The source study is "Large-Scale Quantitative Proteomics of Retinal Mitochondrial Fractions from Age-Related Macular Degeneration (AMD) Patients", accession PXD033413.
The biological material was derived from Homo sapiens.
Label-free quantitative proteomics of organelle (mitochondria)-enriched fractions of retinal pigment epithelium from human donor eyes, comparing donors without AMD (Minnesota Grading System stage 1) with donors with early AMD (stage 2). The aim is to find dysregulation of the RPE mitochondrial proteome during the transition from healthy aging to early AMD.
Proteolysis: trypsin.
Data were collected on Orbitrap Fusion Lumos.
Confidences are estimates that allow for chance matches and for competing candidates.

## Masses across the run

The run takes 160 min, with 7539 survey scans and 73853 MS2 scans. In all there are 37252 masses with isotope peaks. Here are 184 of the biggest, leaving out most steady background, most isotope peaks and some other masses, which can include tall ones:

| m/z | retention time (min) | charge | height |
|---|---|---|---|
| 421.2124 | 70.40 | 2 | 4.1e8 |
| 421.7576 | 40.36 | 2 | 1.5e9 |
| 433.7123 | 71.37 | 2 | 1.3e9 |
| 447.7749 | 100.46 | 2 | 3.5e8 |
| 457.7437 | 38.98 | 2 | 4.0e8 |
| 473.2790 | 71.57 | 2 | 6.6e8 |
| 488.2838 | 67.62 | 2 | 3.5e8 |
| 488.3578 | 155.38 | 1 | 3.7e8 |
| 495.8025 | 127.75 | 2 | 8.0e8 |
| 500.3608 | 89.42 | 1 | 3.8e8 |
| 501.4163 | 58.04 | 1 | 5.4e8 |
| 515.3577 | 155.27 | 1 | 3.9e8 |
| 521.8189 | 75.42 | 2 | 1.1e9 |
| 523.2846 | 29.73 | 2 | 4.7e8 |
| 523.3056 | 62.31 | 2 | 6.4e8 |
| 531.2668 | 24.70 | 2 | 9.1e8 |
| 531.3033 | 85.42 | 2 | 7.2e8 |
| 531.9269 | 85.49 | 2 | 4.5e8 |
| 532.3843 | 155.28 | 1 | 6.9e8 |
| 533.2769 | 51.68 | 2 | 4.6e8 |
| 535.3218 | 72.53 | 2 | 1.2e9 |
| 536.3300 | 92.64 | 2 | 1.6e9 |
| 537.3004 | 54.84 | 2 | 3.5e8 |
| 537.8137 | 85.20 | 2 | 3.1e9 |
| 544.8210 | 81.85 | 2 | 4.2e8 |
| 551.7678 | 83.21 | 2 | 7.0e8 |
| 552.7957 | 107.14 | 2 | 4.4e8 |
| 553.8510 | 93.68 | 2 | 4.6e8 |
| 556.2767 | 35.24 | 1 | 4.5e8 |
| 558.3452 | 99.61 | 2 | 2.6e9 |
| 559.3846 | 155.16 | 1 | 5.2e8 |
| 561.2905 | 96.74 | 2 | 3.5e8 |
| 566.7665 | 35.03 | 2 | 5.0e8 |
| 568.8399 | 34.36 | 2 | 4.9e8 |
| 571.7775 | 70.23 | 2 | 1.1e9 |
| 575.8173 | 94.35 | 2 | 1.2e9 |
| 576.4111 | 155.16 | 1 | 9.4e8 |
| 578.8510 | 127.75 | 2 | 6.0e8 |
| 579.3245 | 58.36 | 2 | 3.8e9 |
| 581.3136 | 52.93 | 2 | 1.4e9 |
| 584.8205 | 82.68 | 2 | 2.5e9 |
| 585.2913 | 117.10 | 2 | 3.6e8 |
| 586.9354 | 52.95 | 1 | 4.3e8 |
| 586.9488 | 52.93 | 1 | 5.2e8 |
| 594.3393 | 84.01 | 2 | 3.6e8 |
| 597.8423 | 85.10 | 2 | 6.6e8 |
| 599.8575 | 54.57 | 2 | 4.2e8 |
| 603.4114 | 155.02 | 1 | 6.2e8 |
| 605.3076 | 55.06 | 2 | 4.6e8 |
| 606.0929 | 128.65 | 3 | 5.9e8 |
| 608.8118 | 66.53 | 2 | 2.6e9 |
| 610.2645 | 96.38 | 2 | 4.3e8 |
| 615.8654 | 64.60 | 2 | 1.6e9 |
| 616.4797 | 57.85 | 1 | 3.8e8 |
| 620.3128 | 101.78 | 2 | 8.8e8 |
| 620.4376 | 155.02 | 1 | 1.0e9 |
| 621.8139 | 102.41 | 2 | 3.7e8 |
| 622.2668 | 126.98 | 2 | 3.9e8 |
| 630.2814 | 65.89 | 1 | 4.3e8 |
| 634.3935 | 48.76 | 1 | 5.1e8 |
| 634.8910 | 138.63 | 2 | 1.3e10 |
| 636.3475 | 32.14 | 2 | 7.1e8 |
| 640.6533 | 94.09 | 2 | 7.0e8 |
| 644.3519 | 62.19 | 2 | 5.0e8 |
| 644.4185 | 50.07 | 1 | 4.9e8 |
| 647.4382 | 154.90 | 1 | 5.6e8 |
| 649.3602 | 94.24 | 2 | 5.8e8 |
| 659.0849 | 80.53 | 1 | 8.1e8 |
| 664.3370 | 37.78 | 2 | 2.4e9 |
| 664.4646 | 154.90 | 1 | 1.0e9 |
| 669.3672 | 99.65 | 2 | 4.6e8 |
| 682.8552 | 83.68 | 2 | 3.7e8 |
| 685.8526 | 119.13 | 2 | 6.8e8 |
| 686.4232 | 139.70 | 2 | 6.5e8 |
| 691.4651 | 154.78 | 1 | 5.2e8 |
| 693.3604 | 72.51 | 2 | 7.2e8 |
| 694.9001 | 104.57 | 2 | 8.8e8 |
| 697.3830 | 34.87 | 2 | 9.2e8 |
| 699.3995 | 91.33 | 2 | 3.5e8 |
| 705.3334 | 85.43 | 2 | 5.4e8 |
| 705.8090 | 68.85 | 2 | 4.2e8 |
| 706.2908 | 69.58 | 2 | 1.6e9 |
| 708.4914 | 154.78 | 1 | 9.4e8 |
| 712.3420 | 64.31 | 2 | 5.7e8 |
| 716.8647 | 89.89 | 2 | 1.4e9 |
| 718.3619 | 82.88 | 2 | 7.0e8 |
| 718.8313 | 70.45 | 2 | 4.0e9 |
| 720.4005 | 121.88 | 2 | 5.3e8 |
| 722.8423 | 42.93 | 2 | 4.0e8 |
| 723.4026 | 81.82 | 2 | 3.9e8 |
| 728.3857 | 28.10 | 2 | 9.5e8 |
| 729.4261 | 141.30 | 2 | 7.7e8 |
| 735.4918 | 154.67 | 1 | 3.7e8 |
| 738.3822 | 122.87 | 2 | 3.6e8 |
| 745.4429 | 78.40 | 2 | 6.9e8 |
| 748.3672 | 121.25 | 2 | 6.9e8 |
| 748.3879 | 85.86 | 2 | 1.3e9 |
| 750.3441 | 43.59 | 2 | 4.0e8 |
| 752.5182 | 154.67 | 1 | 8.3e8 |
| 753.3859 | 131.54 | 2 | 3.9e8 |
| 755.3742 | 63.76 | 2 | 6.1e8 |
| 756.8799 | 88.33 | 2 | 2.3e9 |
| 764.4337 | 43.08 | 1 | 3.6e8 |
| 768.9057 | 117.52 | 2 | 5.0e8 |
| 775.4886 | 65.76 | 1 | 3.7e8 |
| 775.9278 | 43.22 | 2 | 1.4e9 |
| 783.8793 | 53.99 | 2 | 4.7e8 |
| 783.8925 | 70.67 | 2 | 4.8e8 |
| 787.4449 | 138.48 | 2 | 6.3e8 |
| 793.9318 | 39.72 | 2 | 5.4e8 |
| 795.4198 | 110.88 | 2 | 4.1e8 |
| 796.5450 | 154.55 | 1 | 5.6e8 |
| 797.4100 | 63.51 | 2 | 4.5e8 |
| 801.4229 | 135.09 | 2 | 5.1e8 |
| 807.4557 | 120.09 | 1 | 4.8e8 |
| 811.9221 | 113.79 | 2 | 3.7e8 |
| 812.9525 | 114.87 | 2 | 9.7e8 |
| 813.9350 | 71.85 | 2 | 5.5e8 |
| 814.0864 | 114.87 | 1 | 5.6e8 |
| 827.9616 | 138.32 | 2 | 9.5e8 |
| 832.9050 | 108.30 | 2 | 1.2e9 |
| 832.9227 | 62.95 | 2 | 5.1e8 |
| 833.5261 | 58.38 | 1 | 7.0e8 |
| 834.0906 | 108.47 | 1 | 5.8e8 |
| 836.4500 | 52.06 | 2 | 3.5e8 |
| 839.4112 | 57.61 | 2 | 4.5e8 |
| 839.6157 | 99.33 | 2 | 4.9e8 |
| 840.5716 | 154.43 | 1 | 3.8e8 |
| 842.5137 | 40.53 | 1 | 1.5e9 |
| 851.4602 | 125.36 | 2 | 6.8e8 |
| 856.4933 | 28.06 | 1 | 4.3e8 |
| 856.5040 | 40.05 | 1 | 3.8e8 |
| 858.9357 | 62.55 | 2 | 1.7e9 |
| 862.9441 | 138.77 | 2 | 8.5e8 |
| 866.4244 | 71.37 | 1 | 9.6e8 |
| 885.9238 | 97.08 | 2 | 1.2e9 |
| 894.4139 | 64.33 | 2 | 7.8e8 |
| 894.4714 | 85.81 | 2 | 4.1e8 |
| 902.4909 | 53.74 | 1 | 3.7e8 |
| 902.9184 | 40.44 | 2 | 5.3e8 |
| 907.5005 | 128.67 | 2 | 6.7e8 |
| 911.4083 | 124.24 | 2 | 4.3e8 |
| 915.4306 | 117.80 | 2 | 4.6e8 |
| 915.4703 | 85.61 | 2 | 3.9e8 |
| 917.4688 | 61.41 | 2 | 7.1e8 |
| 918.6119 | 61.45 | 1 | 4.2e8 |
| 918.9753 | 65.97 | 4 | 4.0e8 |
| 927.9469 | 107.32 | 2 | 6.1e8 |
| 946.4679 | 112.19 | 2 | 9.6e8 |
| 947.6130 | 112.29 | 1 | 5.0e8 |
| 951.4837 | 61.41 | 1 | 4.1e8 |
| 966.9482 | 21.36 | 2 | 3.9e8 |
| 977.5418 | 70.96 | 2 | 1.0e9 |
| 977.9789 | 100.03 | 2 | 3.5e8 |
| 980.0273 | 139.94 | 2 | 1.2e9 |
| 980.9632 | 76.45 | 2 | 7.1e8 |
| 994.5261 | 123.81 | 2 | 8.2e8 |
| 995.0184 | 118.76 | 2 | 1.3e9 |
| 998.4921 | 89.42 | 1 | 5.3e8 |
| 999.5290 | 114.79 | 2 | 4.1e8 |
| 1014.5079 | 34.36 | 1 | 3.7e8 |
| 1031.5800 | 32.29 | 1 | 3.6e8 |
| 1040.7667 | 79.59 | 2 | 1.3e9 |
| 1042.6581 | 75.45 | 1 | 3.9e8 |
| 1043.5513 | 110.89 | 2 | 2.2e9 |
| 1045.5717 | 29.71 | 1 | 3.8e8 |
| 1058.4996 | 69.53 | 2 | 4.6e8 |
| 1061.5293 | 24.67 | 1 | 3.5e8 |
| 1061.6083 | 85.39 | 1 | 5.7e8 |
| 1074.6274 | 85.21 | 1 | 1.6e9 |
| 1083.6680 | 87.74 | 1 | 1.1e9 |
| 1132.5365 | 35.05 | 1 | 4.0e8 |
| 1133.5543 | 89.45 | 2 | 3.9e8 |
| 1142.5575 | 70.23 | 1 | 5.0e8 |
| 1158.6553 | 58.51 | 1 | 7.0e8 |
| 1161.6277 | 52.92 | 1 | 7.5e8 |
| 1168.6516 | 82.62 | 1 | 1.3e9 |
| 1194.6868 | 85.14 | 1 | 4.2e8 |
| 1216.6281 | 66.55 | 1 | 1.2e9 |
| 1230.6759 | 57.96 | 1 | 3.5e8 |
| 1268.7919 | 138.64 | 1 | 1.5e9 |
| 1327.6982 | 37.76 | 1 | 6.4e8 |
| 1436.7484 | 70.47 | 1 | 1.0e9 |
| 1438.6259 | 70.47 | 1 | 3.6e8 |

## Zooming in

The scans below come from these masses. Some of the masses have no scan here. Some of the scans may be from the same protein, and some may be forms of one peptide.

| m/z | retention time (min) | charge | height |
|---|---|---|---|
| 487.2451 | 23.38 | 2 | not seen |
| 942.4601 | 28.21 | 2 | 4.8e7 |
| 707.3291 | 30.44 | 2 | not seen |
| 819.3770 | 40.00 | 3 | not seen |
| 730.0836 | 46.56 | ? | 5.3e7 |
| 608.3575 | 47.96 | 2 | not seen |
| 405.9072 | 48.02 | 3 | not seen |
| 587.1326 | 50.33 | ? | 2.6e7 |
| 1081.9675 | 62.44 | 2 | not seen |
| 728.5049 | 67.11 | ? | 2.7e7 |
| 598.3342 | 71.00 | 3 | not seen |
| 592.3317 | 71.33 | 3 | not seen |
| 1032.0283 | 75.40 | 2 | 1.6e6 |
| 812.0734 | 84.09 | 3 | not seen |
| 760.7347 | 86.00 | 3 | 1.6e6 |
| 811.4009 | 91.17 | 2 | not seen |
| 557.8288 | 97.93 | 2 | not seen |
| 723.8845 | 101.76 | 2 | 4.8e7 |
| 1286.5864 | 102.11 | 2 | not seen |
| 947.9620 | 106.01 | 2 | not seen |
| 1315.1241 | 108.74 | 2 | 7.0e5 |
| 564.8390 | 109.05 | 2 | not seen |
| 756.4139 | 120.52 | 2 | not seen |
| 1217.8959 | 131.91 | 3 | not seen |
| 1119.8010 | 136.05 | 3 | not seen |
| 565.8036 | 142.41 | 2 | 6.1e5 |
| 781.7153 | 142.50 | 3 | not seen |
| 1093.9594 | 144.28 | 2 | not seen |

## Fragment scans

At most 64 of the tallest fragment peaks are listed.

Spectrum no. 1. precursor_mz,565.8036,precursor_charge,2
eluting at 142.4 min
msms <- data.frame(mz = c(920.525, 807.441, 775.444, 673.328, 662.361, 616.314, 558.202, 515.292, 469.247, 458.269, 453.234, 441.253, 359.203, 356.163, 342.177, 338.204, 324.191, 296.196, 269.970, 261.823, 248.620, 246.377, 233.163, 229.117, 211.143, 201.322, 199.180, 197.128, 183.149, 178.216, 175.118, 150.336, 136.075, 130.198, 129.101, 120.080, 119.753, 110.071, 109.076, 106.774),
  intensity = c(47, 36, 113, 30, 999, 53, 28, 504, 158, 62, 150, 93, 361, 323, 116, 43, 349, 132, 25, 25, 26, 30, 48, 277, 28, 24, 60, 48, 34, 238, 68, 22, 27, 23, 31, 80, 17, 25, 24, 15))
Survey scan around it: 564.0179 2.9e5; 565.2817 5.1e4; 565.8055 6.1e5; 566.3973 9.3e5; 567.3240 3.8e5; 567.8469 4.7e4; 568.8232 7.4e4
Assigned peaks:
* 175.12 = y1+
* 359.20 = y3+
* 458.27 = y4+
* 515.29 = y5+
* 662.36 = y6+
* 775.44 = y7+
* 356.16 = b3+
* 469.25 = b4+
* 616.31 = b5+
* 342.18 = y3-NH3+
* 441.25 = a4+
* 197.13 = int(VP)
* 120.08 = imm(F)
Peptide call: C[Pyro-carbamidomethyl]VLIFGVPSR
How sure: 70%

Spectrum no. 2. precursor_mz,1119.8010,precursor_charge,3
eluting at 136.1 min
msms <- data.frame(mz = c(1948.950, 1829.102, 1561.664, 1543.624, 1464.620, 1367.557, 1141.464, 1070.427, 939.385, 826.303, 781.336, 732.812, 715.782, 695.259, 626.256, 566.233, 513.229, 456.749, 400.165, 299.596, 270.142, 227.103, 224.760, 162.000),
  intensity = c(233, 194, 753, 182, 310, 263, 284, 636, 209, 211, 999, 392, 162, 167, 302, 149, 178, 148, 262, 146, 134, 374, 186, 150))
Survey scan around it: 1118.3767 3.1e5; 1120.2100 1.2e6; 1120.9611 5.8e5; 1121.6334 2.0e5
Assigned peaks:
* 513.23 = y4+
* 1141.46 = y10+
* 1367.56 = y12+
* 1464.62 = y13+
* 732.81 = y13++
* 1561.66 = y14+
* 781.34 = y14++
* 566.23 = b4+
* 826.30 = b6+
* 939.39 = b7+
* 1070.43 = b8+
* 1543.62 = y14-H2O+
* 227.10 = int(PE)
* 400.17 = int(PAAC[Carbamidomethyl])
* 626.26 = int(PAAC[Carbamidomethyl]PE)
* 695.26 = int(PTEDDH)
Peptide call: C[Carbamidomethyl]EYLMELMTPAAC[Carbamidomethyl]PEPPPEAPTEDDHDEL
How sure: 90%

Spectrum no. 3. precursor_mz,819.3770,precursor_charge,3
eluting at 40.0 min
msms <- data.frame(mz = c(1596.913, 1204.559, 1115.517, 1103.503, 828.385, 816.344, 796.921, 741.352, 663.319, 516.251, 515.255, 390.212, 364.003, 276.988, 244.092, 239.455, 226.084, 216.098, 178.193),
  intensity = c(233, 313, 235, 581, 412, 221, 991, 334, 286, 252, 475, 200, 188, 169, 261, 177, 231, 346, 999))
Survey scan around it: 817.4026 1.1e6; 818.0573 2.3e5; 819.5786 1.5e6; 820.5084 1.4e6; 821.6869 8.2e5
Assigned peaks:
* 515.26 = y4+
* 741.35 = y6+
* 828.39 = y7+
* 1103.50 = y9+
* 1204.56 = y10+
* 244.09 = b2+
* 1115.52 = b10+
* 226.08 = b2-H2O+
* 216.10 = a2+
Peptide call: NETSATHQFVHTFQSPEPENR
How sure: 90%

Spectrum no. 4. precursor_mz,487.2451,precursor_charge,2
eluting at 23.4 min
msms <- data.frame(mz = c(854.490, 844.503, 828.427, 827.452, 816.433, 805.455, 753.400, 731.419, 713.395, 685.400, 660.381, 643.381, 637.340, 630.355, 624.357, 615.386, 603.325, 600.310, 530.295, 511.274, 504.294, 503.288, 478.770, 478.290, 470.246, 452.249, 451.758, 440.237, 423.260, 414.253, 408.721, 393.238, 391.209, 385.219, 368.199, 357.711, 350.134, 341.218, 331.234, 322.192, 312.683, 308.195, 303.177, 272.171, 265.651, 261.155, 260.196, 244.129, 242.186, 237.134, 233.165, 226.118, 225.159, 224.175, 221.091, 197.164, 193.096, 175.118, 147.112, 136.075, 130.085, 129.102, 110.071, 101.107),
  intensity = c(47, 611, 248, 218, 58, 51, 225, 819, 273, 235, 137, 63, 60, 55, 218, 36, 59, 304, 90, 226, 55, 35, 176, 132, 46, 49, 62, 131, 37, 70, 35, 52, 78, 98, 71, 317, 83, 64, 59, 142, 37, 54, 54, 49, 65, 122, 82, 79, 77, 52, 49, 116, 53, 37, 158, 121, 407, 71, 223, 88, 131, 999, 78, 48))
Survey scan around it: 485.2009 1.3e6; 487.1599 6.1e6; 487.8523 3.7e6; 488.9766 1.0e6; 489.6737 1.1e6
Assigned peaks:
* 175.12 = y1+
* 303.18 = y2+
* 440.24 = y3+
* 511.27 = y4+
* 624.36 = y5+
* 312.68 = y5++
* 753.40 = y6+
* 221.09 = b2+
* 350.13 = b3+
* 368.20 = y6-H2O++
* 193.10 = a2+
* 110.07 = imm(H)
* 136.08 = imm(Y)
Peptide call: GYELAHQR
How sure: 99%

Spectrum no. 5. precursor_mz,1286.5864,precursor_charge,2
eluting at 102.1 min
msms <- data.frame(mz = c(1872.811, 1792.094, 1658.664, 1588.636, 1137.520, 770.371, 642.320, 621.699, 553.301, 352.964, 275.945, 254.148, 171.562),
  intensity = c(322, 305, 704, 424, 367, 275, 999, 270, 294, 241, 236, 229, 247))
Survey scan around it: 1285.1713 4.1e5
Assigned peaks:
* 642.32 = y6+
* 770.37 = y8+
* 1658.66 = y16+
* 1872.81 = y18+
* 553.30 = b6+
* 254.15 = int(PGV)
Peptide call: GLEPGVFTLAEEDDEAEGAPGSPER
How sure: 60%

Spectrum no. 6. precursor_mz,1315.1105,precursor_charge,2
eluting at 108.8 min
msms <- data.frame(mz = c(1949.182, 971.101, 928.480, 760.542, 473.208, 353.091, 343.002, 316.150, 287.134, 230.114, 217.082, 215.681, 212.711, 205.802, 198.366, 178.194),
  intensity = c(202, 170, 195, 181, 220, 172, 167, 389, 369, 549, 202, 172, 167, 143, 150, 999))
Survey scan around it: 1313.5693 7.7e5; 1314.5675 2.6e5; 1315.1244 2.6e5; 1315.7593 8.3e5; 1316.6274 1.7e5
Assigned peaks:
* 230.11 = y2+
* 287.13 = y3+
* 473.21 = y4+
* 217.08 = b2+
* 316.15 = b3+
Peptide call: SEVFYPGETVVHGPGEATAVEWGPN
How sure: 60%

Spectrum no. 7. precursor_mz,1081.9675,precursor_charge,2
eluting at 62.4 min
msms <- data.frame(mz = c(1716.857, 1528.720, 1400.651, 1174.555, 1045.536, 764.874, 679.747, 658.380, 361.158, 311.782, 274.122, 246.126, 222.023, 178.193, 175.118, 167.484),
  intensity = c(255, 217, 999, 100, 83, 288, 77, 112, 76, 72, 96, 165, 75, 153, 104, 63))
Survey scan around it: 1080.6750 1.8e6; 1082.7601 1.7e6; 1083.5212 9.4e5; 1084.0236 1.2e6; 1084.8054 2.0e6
Assigned peaks:
* 175.12 = y1+
* 658.38 = y6+
* 1045.54 = y9+
* 1174.56 = y10+
* 1400.65 = y12+
* 1528.72 = y14+
* 764.87 = y14++
* 274.12 = b2+
* 361.16 = b3+
* 246.13 = a2+
Peptide call: C[Carbamidomethyl]LSGGC[Carbamidomethyl]GAPEEEEEAALVER
How sure: 90%

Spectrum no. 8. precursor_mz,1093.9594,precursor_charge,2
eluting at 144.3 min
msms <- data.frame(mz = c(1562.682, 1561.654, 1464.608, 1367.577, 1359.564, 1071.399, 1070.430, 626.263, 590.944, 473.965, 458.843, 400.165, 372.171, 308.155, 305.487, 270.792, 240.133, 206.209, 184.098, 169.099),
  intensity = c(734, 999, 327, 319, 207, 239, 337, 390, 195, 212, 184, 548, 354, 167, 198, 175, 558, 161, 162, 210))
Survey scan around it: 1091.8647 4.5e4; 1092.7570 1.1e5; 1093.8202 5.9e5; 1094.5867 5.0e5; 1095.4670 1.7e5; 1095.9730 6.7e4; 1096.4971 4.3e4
Compared with scan 2, the neutral mass is about 1170.48 Da lighter. The peaks in common include scan 2's y12+, y13+ and y14+.
Assigned peaks:
* 1070.43 = y9+
* 1367.58 = y12+
* 1464.61 = y13+
* 1561.65 = y14+
* 169.10 = b2+
* 240.13 = b3+
* 400.17 = b4+
* 626.26 = b6+
* 372.17 = a4+
Peptide call: PAAC[Carbamidomethyl]PEPPPEAPTEDDHDEL
How sure: 90%

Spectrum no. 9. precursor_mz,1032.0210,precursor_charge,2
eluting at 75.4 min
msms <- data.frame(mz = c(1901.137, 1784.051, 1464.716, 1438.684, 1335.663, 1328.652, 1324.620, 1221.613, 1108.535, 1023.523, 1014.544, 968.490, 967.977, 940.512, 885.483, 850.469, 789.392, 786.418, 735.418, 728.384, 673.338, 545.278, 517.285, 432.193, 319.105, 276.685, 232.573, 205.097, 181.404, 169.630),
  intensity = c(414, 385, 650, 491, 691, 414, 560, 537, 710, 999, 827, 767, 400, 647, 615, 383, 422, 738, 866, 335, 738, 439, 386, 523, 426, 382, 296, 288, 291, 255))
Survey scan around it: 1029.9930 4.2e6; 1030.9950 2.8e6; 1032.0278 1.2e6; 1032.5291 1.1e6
Assigned peaks:
* 735.42 = y6+
* 1108.54 = y9+
* 1221.61 = y10+
* 1335.66 = y11+
* 1464.72 = y12+
* 789.39 = y13++
* 967.98 = y17++
* 728.38 = b7+
* 1328.65 = b12+
* 1023.52 = precursor-NH3++
Peptide call: KAGTQIENIEEDFRDGLK
How sure: 90%

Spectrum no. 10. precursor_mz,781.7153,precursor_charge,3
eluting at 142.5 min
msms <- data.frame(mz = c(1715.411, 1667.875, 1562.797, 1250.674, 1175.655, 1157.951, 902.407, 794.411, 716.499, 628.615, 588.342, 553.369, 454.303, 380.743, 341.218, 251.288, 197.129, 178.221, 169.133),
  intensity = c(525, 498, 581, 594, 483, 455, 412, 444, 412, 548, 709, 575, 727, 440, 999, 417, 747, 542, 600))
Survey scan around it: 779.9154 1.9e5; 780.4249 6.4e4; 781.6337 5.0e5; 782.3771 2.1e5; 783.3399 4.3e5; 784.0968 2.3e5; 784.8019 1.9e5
Assigned peaks: no assignments
Peptide call: no confident match

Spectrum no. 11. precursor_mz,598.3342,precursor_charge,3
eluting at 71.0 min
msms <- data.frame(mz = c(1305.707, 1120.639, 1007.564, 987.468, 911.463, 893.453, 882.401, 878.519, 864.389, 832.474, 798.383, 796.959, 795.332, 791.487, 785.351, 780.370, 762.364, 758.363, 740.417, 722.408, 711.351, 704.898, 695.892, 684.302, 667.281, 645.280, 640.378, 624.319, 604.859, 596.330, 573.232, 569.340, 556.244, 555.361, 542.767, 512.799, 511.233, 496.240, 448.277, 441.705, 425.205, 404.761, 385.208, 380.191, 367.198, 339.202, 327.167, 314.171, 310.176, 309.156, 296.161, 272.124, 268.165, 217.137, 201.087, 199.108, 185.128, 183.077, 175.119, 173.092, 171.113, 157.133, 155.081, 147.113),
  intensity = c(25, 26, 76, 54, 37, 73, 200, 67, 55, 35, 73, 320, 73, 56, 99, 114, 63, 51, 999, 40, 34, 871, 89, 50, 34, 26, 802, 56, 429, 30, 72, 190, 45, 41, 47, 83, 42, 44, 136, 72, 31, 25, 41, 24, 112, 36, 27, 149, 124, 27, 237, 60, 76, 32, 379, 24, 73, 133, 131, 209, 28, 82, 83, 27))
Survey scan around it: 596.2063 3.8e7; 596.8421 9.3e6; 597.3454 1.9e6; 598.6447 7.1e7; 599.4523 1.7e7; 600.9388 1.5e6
Assigned peaks:
* 175.12 = y1+
* 555.36 = y5+
* 404.76 = y7++
* 448.28 = y8++
* 512.80 = y9++
* 569.34 = y10++
* 604.86 = y11++
* 640.38 = y12++
* 704.90 = y13++
* 740.42 = y14++
* 796.96 = y15++
* 832.47 = y16++
* 201.09 = b2+
* 314.17 = b3+
* 385.21 = b4+
* 791.49 = y7-NH3+
* 878.52 = y8-NH3+
* 1007.56 = y9-NH3+
* 1120.64 = y10-NH3+
* 695.89 = y13-H2O++
* 183.08 = b2-H2O+
* 296.16 = b3-H2O+
* 367.20 = b4-H2O+
* 496.24 = b5-H2O+
* 173.09 = a2+
* 157.13 = int(AL-CO)
* 185.13 = int(AL)
* 272.12 = int(AEA)
Peptide call: EALAEAALESPRPALVR
How sure: 99%

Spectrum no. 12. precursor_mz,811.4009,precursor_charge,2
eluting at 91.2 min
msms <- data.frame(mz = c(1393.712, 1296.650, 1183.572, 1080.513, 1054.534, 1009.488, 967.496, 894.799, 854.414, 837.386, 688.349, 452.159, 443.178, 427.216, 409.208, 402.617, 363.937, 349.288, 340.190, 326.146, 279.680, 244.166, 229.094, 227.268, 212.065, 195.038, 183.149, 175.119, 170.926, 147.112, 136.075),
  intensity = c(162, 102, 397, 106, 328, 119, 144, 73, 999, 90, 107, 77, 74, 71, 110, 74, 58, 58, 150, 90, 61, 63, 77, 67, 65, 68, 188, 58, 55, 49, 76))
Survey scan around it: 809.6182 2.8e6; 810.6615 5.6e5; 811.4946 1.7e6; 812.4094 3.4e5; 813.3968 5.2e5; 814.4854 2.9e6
Assigned peaks:
* 175.12 = y1+
* 854.41 = y7+
* 967.50 = y8+
* 1054.53 = y9+
* 1183.57 = y10+
* 1296.65 = y11+
* 1393.71 = y12+
* 229.09 = b2+
* 326.15 = b3+
* 837.39 = y7-NH3+
* 688.35 = y12-H2O++
* 212.07 = b2-NH3+
* 427.22 = int(PIES)
* 136.08 = imm(Y)
Peptide call: NNPIESIPSYAFNR
How sure: 99%

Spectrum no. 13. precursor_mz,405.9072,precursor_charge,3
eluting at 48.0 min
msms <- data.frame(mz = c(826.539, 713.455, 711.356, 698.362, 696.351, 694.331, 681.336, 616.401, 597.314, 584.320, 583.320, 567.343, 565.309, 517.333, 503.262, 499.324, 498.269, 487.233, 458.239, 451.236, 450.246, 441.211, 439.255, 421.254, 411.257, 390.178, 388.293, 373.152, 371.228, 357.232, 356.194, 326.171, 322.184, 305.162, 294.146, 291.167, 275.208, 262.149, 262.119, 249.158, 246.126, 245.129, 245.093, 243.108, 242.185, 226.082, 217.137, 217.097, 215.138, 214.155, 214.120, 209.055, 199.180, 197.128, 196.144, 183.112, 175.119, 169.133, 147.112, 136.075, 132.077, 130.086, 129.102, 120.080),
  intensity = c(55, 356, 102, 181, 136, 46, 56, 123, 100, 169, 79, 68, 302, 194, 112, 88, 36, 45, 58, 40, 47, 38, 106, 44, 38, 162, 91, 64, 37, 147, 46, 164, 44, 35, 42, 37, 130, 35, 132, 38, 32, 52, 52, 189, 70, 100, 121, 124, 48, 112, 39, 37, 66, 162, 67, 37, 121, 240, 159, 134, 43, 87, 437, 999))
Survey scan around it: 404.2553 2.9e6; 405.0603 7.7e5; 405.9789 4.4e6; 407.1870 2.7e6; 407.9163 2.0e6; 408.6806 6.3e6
Assigned peaks:
* 147.11 = y1+
* 275.21 = y2+
* 388.29 = y3+
* 517.33 = y4+
* 616.40 = y5+
* 713.46 = y6+
* 357.23 = y6++
* 826.54 = y7+
* 262.12 = b2+
* 390.18 = b3+
* 503.26 = b4+
* 129.10 = y1-H2O+
* 130.09 = y1-NH3+
* 499.32 = y4-H2O+
* 245.09 = b2-NH3+
* 373.15 = b3-NH3+
* 169.13 = int(PV-CO)
* 197.13 = int(PV)
* 242.19 = int(LK)
* 243.11 = int(NQ)
* 326.17 = int(PVE)
* 356.19 = int(NQL)
* 371.23 = int(ELK)
* 439.26 = int(LPVE)
* 120.08 = imm(F)
Peptide call: FNQLPVELKK
How sure: 99%

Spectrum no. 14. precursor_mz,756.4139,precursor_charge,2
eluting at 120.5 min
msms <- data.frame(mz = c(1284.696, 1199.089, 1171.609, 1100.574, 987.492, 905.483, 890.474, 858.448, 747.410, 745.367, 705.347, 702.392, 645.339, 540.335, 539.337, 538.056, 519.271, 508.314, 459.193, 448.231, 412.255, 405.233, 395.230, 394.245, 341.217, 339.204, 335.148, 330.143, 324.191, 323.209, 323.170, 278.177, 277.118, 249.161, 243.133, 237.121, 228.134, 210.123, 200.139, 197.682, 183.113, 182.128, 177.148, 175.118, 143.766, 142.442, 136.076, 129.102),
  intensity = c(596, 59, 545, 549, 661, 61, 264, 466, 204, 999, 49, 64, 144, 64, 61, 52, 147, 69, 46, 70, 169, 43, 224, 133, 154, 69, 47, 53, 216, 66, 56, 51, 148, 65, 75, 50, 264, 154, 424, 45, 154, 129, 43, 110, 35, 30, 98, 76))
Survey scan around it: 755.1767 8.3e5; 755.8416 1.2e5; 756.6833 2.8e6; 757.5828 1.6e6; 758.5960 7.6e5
Assigned peaks:
* 175.12 = y1+
* 335.15 = y2+
* 448.23 = y3+
* 519.27 = y4+
* 745.37 = y6+
* 858.45 = y7+
* 987.49 = y8+
* 1100.57 = y9+
* 1171.61 = y10+
* 1284.70 = y11+
* 228.13 = b2+
* 341.22 = b3+
* 412.26 = b4+
* 210.12 = b2-H2O+
* 323.21 = b3-H2O+
* 324.19 = b3-NH3+
* 394.25 = b4-H2O+
* 395.23 = b4-NH3+
* 508.31 = b5-NH3+
* 200.14 = a2+
* 747.41 = precursor-H2O++
* 243.13 = int(LE)
Peptide call: QVLALELPEALC[Carbamidomethyl]R
How sure: 99%

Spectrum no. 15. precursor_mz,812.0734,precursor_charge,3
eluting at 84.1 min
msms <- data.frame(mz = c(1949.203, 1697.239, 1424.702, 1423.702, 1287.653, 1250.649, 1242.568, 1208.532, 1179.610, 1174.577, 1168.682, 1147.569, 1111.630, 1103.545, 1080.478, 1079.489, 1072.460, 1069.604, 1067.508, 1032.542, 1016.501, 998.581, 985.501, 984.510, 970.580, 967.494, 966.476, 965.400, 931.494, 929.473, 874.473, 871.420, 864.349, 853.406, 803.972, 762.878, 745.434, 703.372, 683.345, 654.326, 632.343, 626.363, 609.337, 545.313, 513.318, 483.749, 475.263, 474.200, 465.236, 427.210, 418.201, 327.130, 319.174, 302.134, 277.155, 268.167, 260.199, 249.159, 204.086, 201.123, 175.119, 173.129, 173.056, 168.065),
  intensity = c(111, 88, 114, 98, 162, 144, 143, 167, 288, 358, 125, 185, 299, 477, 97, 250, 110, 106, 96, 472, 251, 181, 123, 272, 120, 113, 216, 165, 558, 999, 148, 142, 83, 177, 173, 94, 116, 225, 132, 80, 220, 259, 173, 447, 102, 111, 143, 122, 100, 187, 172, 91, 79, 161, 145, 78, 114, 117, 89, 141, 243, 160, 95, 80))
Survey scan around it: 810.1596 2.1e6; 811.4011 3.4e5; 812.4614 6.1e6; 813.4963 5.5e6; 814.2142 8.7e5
Assigned peaks:
* 175.12 = y1+
* 319.17 = y3+
* 475.26 = y5+
* 703.37 = y7+
* 929.47 = y9+
* 465.24 = y9++
* 1016.50 = y10+
* 1103.55 = y11+
* 1174.58 = y12+
* 1287.65 = y13+
* 427.21 = b4+
* 683.35 = b7+
* 871.42 = b9+
* 984.51 = b10+
* 1147.57 = b11+
* 967.49 = y19-NH3++
* 853.41 = b9-H2O+
* 966.48 = b10-H2O+
Peptide call: TPVEGAQTSIYLASSPEVEGVSGR
How sure: 98%

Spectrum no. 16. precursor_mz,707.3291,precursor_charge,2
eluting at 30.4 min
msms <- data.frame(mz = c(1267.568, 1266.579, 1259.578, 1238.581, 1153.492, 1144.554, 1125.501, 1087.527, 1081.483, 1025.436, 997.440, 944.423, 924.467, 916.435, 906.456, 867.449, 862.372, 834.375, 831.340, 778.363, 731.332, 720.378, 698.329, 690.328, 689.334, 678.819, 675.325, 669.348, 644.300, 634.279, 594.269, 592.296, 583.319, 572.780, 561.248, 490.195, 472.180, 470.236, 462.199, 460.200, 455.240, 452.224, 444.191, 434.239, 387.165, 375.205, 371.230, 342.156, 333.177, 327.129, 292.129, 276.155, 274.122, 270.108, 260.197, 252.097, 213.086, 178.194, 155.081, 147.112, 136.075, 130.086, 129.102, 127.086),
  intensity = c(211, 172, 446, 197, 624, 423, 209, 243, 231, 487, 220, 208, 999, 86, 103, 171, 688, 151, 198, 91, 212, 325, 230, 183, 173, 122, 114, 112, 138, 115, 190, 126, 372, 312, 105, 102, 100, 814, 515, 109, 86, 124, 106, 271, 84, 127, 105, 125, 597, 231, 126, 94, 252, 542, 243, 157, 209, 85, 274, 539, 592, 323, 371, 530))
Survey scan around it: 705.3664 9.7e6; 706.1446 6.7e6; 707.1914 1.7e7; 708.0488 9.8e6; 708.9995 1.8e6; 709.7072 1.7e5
Assigned peaks:
* 147.11 = y1+
* 276.16 = y2+
* 333.18 = y3+
* 470.24 = y4+
* 583.32 = y5+
* 720.38 = y6+
* 867.45 = y7+
* 924.47 = y8+
* 1087.53 = y9+
* 1144.55 = y10+
* 572.78 = y10++
* 1259.58 = y11+
* 678.82 = y12++
* 155.08 = b2+
* 270.11 = b3+
* 327.13 = b4+
* 490.20 = b5+
* 831.34 = b8+
* 944.42 = b9+
* 1081.48 = b10+
* 634.28 = b12++
* 129.10 = y1-H2O+
* 130.09 = y1-NH3+
* 452.22 = y4-H2O+
* 906.46 = y8-H2O+
* 252.10 = b3-H2O+
* 472.18 = b5-H2O+
* 561.25 = b11-NH3++
* 127.09 = a2+
* 462.20 = a5+
* 916.44 = a9+
* 698.33 = precursor-H2O++
* 213.09 = int(PN[Deamidated])
* 342.16 = int(GFH)
* 455.24 = int(GFHL)
* 136.08 = imm(Y)
Peptide call: GPN[Deamidated]GYGFHLHGEK
How sure: 99%

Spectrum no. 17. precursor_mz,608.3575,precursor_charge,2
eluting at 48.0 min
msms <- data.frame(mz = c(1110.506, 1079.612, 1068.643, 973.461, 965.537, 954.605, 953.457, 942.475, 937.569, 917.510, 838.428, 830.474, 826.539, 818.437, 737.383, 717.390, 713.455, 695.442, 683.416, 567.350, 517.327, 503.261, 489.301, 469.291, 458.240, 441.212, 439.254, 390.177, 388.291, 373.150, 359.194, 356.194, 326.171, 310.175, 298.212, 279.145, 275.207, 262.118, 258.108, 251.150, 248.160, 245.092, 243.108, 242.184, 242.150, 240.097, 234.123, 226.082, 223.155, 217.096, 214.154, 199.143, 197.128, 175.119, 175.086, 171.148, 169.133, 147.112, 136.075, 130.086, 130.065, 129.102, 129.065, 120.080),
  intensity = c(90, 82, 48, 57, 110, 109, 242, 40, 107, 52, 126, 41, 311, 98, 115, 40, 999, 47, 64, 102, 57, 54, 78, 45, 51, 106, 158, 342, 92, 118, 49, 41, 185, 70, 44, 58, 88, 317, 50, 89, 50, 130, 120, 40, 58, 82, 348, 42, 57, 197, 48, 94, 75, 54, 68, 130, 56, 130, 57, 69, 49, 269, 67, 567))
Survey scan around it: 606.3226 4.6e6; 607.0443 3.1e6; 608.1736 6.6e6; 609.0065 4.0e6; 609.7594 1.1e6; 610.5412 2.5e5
The same neutral mass as scan 13, at another charge and at about the same time. Shared peaks include that scan's b3+, b4+, y1+, y2+, y3+, y4+, y6+ and y7+.
Assigned peaks:
* 147.11 = y1+
* 275.21 = y2+
* 388.29 = y3+
* 517.33 = y4+
* 713.46 = y6+
* 826.54 = y7+
* 954.61 = y8+
* 1068.64 = y9+
* 262.12 = b2+
* 390.18 = b3+
* 503.26 = b4+
* 129.10 = y1-H2O+
* 130.09 = y1-NH3+
* 695.44 = y6-H2O+
* 937.57 = y8-NH3+
* 469.29 = y8-NH3++
* 245.09 = b2-NH3+
* 373.15 = b3-NH3+
* 234.12 = a2+
* 169.13 = int(PV-CO)
* 197.13 = int(PV)
* 214.15 = int(QL-CO)
* 242.15 = int(QL)
* 242.18 = int(LK)
* 243.11 = int(NQ)
* 326.17 = int(PVE)
* 356.19 = int(NQL)
* 439.25 = int(LPVE)
* 567.35 = int(PVELK)
* 120.08 = imm(F)
Peptide call: FNQLPVELKK
How sure: 99%

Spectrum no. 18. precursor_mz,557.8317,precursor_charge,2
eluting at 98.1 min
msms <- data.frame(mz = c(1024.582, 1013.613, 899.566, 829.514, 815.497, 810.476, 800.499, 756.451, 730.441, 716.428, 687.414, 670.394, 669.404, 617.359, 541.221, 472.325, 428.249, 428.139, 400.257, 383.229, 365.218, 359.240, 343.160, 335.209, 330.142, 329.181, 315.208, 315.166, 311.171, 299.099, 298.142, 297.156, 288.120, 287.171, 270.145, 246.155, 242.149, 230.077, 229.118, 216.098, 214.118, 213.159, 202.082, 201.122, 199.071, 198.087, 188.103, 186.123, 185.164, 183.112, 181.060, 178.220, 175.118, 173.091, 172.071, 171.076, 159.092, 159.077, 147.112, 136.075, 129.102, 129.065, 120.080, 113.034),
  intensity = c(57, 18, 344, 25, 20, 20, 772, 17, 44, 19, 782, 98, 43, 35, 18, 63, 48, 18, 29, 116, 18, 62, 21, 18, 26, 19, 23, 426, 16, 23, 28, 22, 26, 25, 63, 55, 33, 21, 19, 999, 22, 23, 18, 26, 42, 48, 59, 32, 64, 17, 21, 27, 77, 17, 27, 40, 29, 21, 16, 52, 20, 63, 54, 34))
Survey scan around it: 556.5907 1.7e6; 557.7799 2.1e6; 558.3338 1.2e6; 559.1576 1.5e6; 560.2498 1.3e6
Assigned peaks:
* 175.12 = y1+
* 246.16 = y2+
* 359.24 = y3+
* 472.33 = y4+
* 687.41 = y6+
* 800.50 = y7+
* 899.57 = y8+
* 1013.61 = y9+
* 216.10 = b2+
* 315.17 = b3+
* 428.25 = b4+
* 669.40 = y6-H2O+
* 670.39 = y6-NH3+
* 335.21 = y6-H2O++
* 198.09 = b2-H2O+
* 199.07 = b2-NH3+
* 297.16 = b3-H2O+
* 298.14 = b3-NH3+
* 188.10 = a2+
* 287.17 = a3+
* 400.26 = a4+
* 183.11 = int(SL-H2O)
* 185.16 = int(VI-CO)
* 186.12 = int(NV-CO)
* 201.12 = int(SL)
* 213.16 = int(VI)
* 214.12 = int(NV)
* 242.15 = int(IQ)
* 311.17 = int(IQS-H2O)
* 329.18 = int(IQS)
Peptide call: TNVIQSLLAR
How sure: 99%

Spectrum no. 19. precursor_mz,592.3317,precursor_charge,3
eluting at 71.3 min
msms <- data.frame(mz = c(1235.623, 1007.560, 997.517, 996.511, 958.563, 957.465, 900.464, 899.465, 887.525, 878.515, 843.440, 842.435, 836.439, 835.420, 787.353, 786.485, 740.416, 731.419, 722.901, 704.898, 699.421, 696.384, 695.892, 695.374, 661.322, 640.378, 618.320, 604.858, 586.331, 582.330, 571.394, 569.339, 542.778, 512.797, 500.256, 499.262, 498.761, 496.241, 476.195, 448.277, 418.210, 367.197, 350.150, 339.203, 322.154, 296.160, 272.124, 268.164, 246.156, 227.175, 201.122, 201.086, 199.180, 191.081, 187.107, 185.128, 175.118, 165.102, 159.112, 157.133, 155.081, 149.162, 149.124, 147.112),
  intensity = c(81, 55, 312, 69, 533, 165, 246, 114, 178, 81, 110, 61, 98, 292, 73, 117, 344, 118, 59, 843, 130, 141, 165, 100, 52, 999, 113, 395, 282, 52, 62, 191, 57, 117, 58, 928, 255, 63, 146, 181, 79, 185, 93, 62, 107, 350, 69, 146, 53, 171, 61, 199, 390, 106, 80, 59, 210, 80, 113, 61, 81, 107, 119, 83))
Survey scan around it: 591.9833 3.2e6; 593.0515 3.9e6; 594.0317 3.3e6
Assigned peaks: no assignments
Peptide call: unassigned

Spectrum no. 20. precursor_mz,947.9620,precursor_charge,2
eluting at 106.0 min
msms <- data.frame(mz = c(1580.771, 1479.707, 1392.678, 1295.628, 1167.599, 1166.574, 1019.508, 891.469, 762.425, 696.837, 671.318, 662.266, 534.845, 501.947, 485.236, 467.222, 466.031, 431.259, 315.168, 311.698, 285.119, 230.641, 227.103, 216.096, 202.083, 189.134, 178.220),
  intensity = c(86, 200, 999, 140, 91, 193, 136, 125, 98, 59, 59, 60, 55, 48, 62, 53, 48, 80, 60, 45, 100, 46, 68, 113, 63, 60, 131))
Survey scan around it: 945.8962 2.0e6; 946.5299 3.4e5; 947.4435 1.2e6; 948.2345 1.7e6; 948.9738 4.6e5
Assigned peaks:
* 189.13 = y1+
* 431.26 = y3+
* 762.43 = y6+
* 891.47 = y7+
* 1019.51 = y8+
* 1166.57 = y9+
* 1295.63 = y10+
* 1392.68 = y11+
* 696.84 = y11++
* 1479.71 = y12+
* 1580.77 = y13+
* 315.17 = b3+
* 485.24 = b5-H2O+
* 202.08 = int(SN)
* 216.10 = int(NT)
* 227.10 = int(PE)
Peptide call: LSNTSPEFQEMSLLER[Methyl]
How sure: 80%
Other contenders: LSNTSPEFQEMSLLE[Methyl]R (prob. 10%)

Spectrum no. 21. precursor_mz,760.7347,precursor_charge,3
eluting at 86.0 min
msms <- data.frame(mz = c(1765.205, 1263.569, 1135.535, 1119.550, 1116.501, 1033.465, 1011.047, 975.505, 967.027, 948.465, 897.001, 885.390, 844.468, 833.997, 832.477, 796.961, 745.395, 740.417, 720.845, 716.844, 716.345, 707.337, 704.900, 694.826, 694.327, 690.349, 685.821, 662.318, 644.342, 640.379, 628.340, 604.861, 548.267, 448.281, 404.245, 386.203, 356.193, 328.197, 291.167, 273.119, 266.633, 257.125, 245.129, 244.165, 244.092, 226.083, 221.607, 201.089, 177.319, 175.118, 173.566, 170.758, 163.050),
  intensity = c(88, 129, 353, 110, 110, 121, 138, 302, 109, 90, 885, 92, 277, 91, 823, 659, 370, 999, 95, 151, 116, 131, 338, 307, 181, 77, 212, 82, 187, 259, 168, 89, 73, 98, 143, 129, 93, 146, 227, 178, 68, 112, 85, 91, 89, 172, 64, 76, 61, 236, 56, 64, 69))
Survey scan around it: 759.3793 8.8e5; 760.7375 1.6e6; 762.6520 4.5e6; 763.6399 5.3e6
Against scan 11, the neutral mass is about 487.20 Da heavier. The peaks in common include scan 11's y1+, y8++, y11++, y12++, y13++, y14++, y15++ and y16++.
Assigned peaks:
* 175.12 = y1+
* 448.28 = y8++
* 604.86 = y11++
* 640.38 = y12++
* 704.90 = y13++
* 740.42 = y14++
* 796.96 = y15++
* 832.48 = y16++
* 897.00 = y17++
* 201.09 = int(EA)
Peptide call: EN[Deamidated]SREALAEAALESPRPALVR
How sure: 80%
Other contenders: ENSREALAEAALESPRPALVR with an M+1 precursor (prob. 10%)

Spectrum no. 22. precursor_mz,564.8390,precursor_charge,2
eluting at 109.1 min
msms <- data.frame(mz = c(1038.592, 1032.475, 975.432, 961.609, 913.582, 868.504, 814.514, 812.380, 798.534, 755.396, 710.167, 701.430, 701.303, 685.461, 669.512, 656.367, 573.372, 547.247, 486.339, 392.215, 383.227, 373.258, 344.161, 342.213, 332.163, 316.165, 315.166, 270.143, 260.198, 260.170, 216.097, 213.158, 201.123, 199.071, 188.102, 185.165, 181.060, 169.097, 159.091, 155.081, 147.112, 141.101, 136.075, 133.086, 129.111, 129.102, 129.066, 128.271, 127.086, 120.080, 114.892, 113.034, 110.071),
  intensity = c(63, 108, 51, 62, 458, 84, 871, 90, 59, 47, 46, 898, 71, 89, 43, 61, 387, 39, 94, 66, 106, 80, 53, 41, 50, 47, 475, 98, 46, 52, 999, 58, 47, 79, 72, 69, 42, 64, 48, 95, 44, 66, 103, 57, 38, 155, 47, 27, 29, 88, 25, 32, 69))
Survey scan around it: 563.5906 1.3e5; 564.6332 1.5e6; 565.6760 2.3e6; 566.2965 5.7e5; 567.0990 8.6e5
Relative to scan 18, this peptide measures about 14.01 Da heavier. Shared peaks include that scan's b2+ and b3+. Shifted by that mass: that scan's y2+ to 260.17, y3+ to 373.26, y4+ to 486.34, y6+ to 701.43, y7+ to 814.51.
Assigned peaks:
* 260.17 = y2+
* 373.26 = y3+
* 486.34 = y4+
* 573.37 = y5+
* 701.43 = y6+
* 814.51 = y7+
* 913.58 = y8+
* 216.10 = b2+
* 315.17 = b3+
* 342.21 = y6-H2O++
* 199.07 = b2-NH3+
* 188.10 = a2+
* 185.17 = int(VI-CO)
* 201.12 = int(SL)
* 213.16 = int(VI)
Peptide call: TNVIQSLLAR[Methyl]
How sure: 90%

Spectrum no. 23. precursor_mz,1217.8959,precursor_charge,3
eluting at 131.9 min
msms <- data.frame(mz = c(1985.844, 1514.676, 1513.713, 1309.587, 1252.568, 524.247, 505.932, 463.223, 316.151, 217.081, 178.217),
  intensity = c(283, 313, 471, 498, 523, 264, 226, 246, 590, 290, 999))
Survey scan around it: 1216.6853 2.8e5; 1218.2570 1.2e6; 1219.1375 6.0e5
Assigned peaks:
* 524.25 = y4+
* 1252.57 = y10+
* 1309.59 = y11+
* 1513.71 = y28++
* 217.08 = b2+
* 316.15 = b3+
* 463.22 = b4+
Peptide call: SEVFYPGETVVHGPGEATAVEWGPNTWMVEYGR
How sure: 60%

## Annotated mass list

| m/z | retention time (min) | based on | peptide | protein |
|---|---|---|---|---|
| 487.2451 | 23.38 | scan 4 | GYELAHQR | GGT1 (or a close relative) |
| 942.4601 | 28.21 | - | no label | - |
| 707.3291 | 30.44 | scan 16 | GPN[Deamidated]GYGFHLHGEK | NHERF1 |
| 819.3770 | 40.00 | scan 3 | NETSATHQFVHTFQSPEPENR | LMBRD2 |
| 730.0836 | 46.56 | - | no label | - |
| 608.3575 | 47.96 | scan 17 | FNQLPVELKK | ABHD10 |
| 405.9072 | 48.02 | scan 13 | FNQLPVELKK | ABHD10 |
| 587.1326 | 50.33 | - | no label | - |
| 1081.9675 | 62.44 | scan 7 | C[Carbamidomethyl]LSGGC[Carbamidomethyl]GAPEEEEEAALVER | ANO8 |
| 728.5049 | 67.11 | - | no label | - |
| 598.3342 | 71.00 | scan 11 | EALAEAALESPRPALVR | NHERF1 |
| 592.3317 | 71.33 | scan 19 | no label | - |
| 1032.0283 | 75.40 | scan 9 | KAGTQIENIEEDFRDGLK | ACTN1 |
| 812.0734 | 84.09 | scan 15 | TPVEGAQTSIYLASSPEVEGVSGR | RDH14 |
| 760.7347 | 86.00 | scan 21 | EN[Deamidated]SREALAEAALESPRPALVR (uncertain) | NHERF1 |
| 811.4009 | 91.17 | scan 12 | NNPIESIPSYAFNR | LRRC4 (or a close relative) |
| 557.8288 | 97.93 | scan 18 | TNVIQSLLAR | SACM1L |
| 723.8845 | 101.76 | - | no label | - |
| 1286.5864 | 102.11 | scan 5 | GLEPGVFTLAEEDDEAEGAPGSPER (uncertain) | ANO8, if the peptide is right |
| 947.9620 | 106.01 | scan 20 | LSNTSPEFQEMSLLER[Methyl] (site uncertain) | SACM1L |
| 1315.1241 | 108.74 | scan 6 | SEVFYPGETVVHGPGEATAVEWGPN (uncertain) | SIGMAR1, if the peptide is right |
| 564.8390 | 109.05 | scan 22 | TNVIQSLLAR[Methyl] | SACM1L |
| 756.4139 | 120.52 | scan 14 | QVLALELPEALC[Carbamidomethyl]R | PDF |
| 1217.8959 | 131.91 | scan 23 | SEVFYPGETVVHGPGEATAVEWGPNTWMVEYGR (uncertain) | SIGMAR1, if the peptide is right |
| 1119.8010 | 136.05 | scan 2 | C[Carbamidomethyl]EYLMELMTPAAC[Carbamidomethyl]PEPPPEAPTEDDHDEL | PRKCSH |
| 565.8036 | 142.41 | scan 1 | C[Pyro-carbamidomethyl]VLIFGVPSR (uncertain) | ALAD, if the peptide is right |
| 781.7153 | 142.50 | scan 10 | no label | - |
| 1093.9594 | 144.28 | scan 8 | PAAC[Carbamidomethyl]PEPPPEAPTEDDHDEL | PRKCSH |

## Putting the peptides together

- Scans 2 and 8: 2 peptides of Glucosidase 2 subunit beta (PRKCSH, P14314). These scans cover residues 500-528 of its 528 residues.
- Scans 11, 16 and 21: 3 peptides of Na(+)/H(+) exchange regulatory cofactor NHE-RF1 (NHERF1, O14745). These scans cover residues 20-32 and 267-287 of its 358 residues.
- Scans 18, 20 and 22: 2 peptides of Phosphatidylinositol-3-phosphatase SAC1 (SACM1L, Q9NTJ5). These scans cover residues 146-161 and 396-405 of its 587 residues.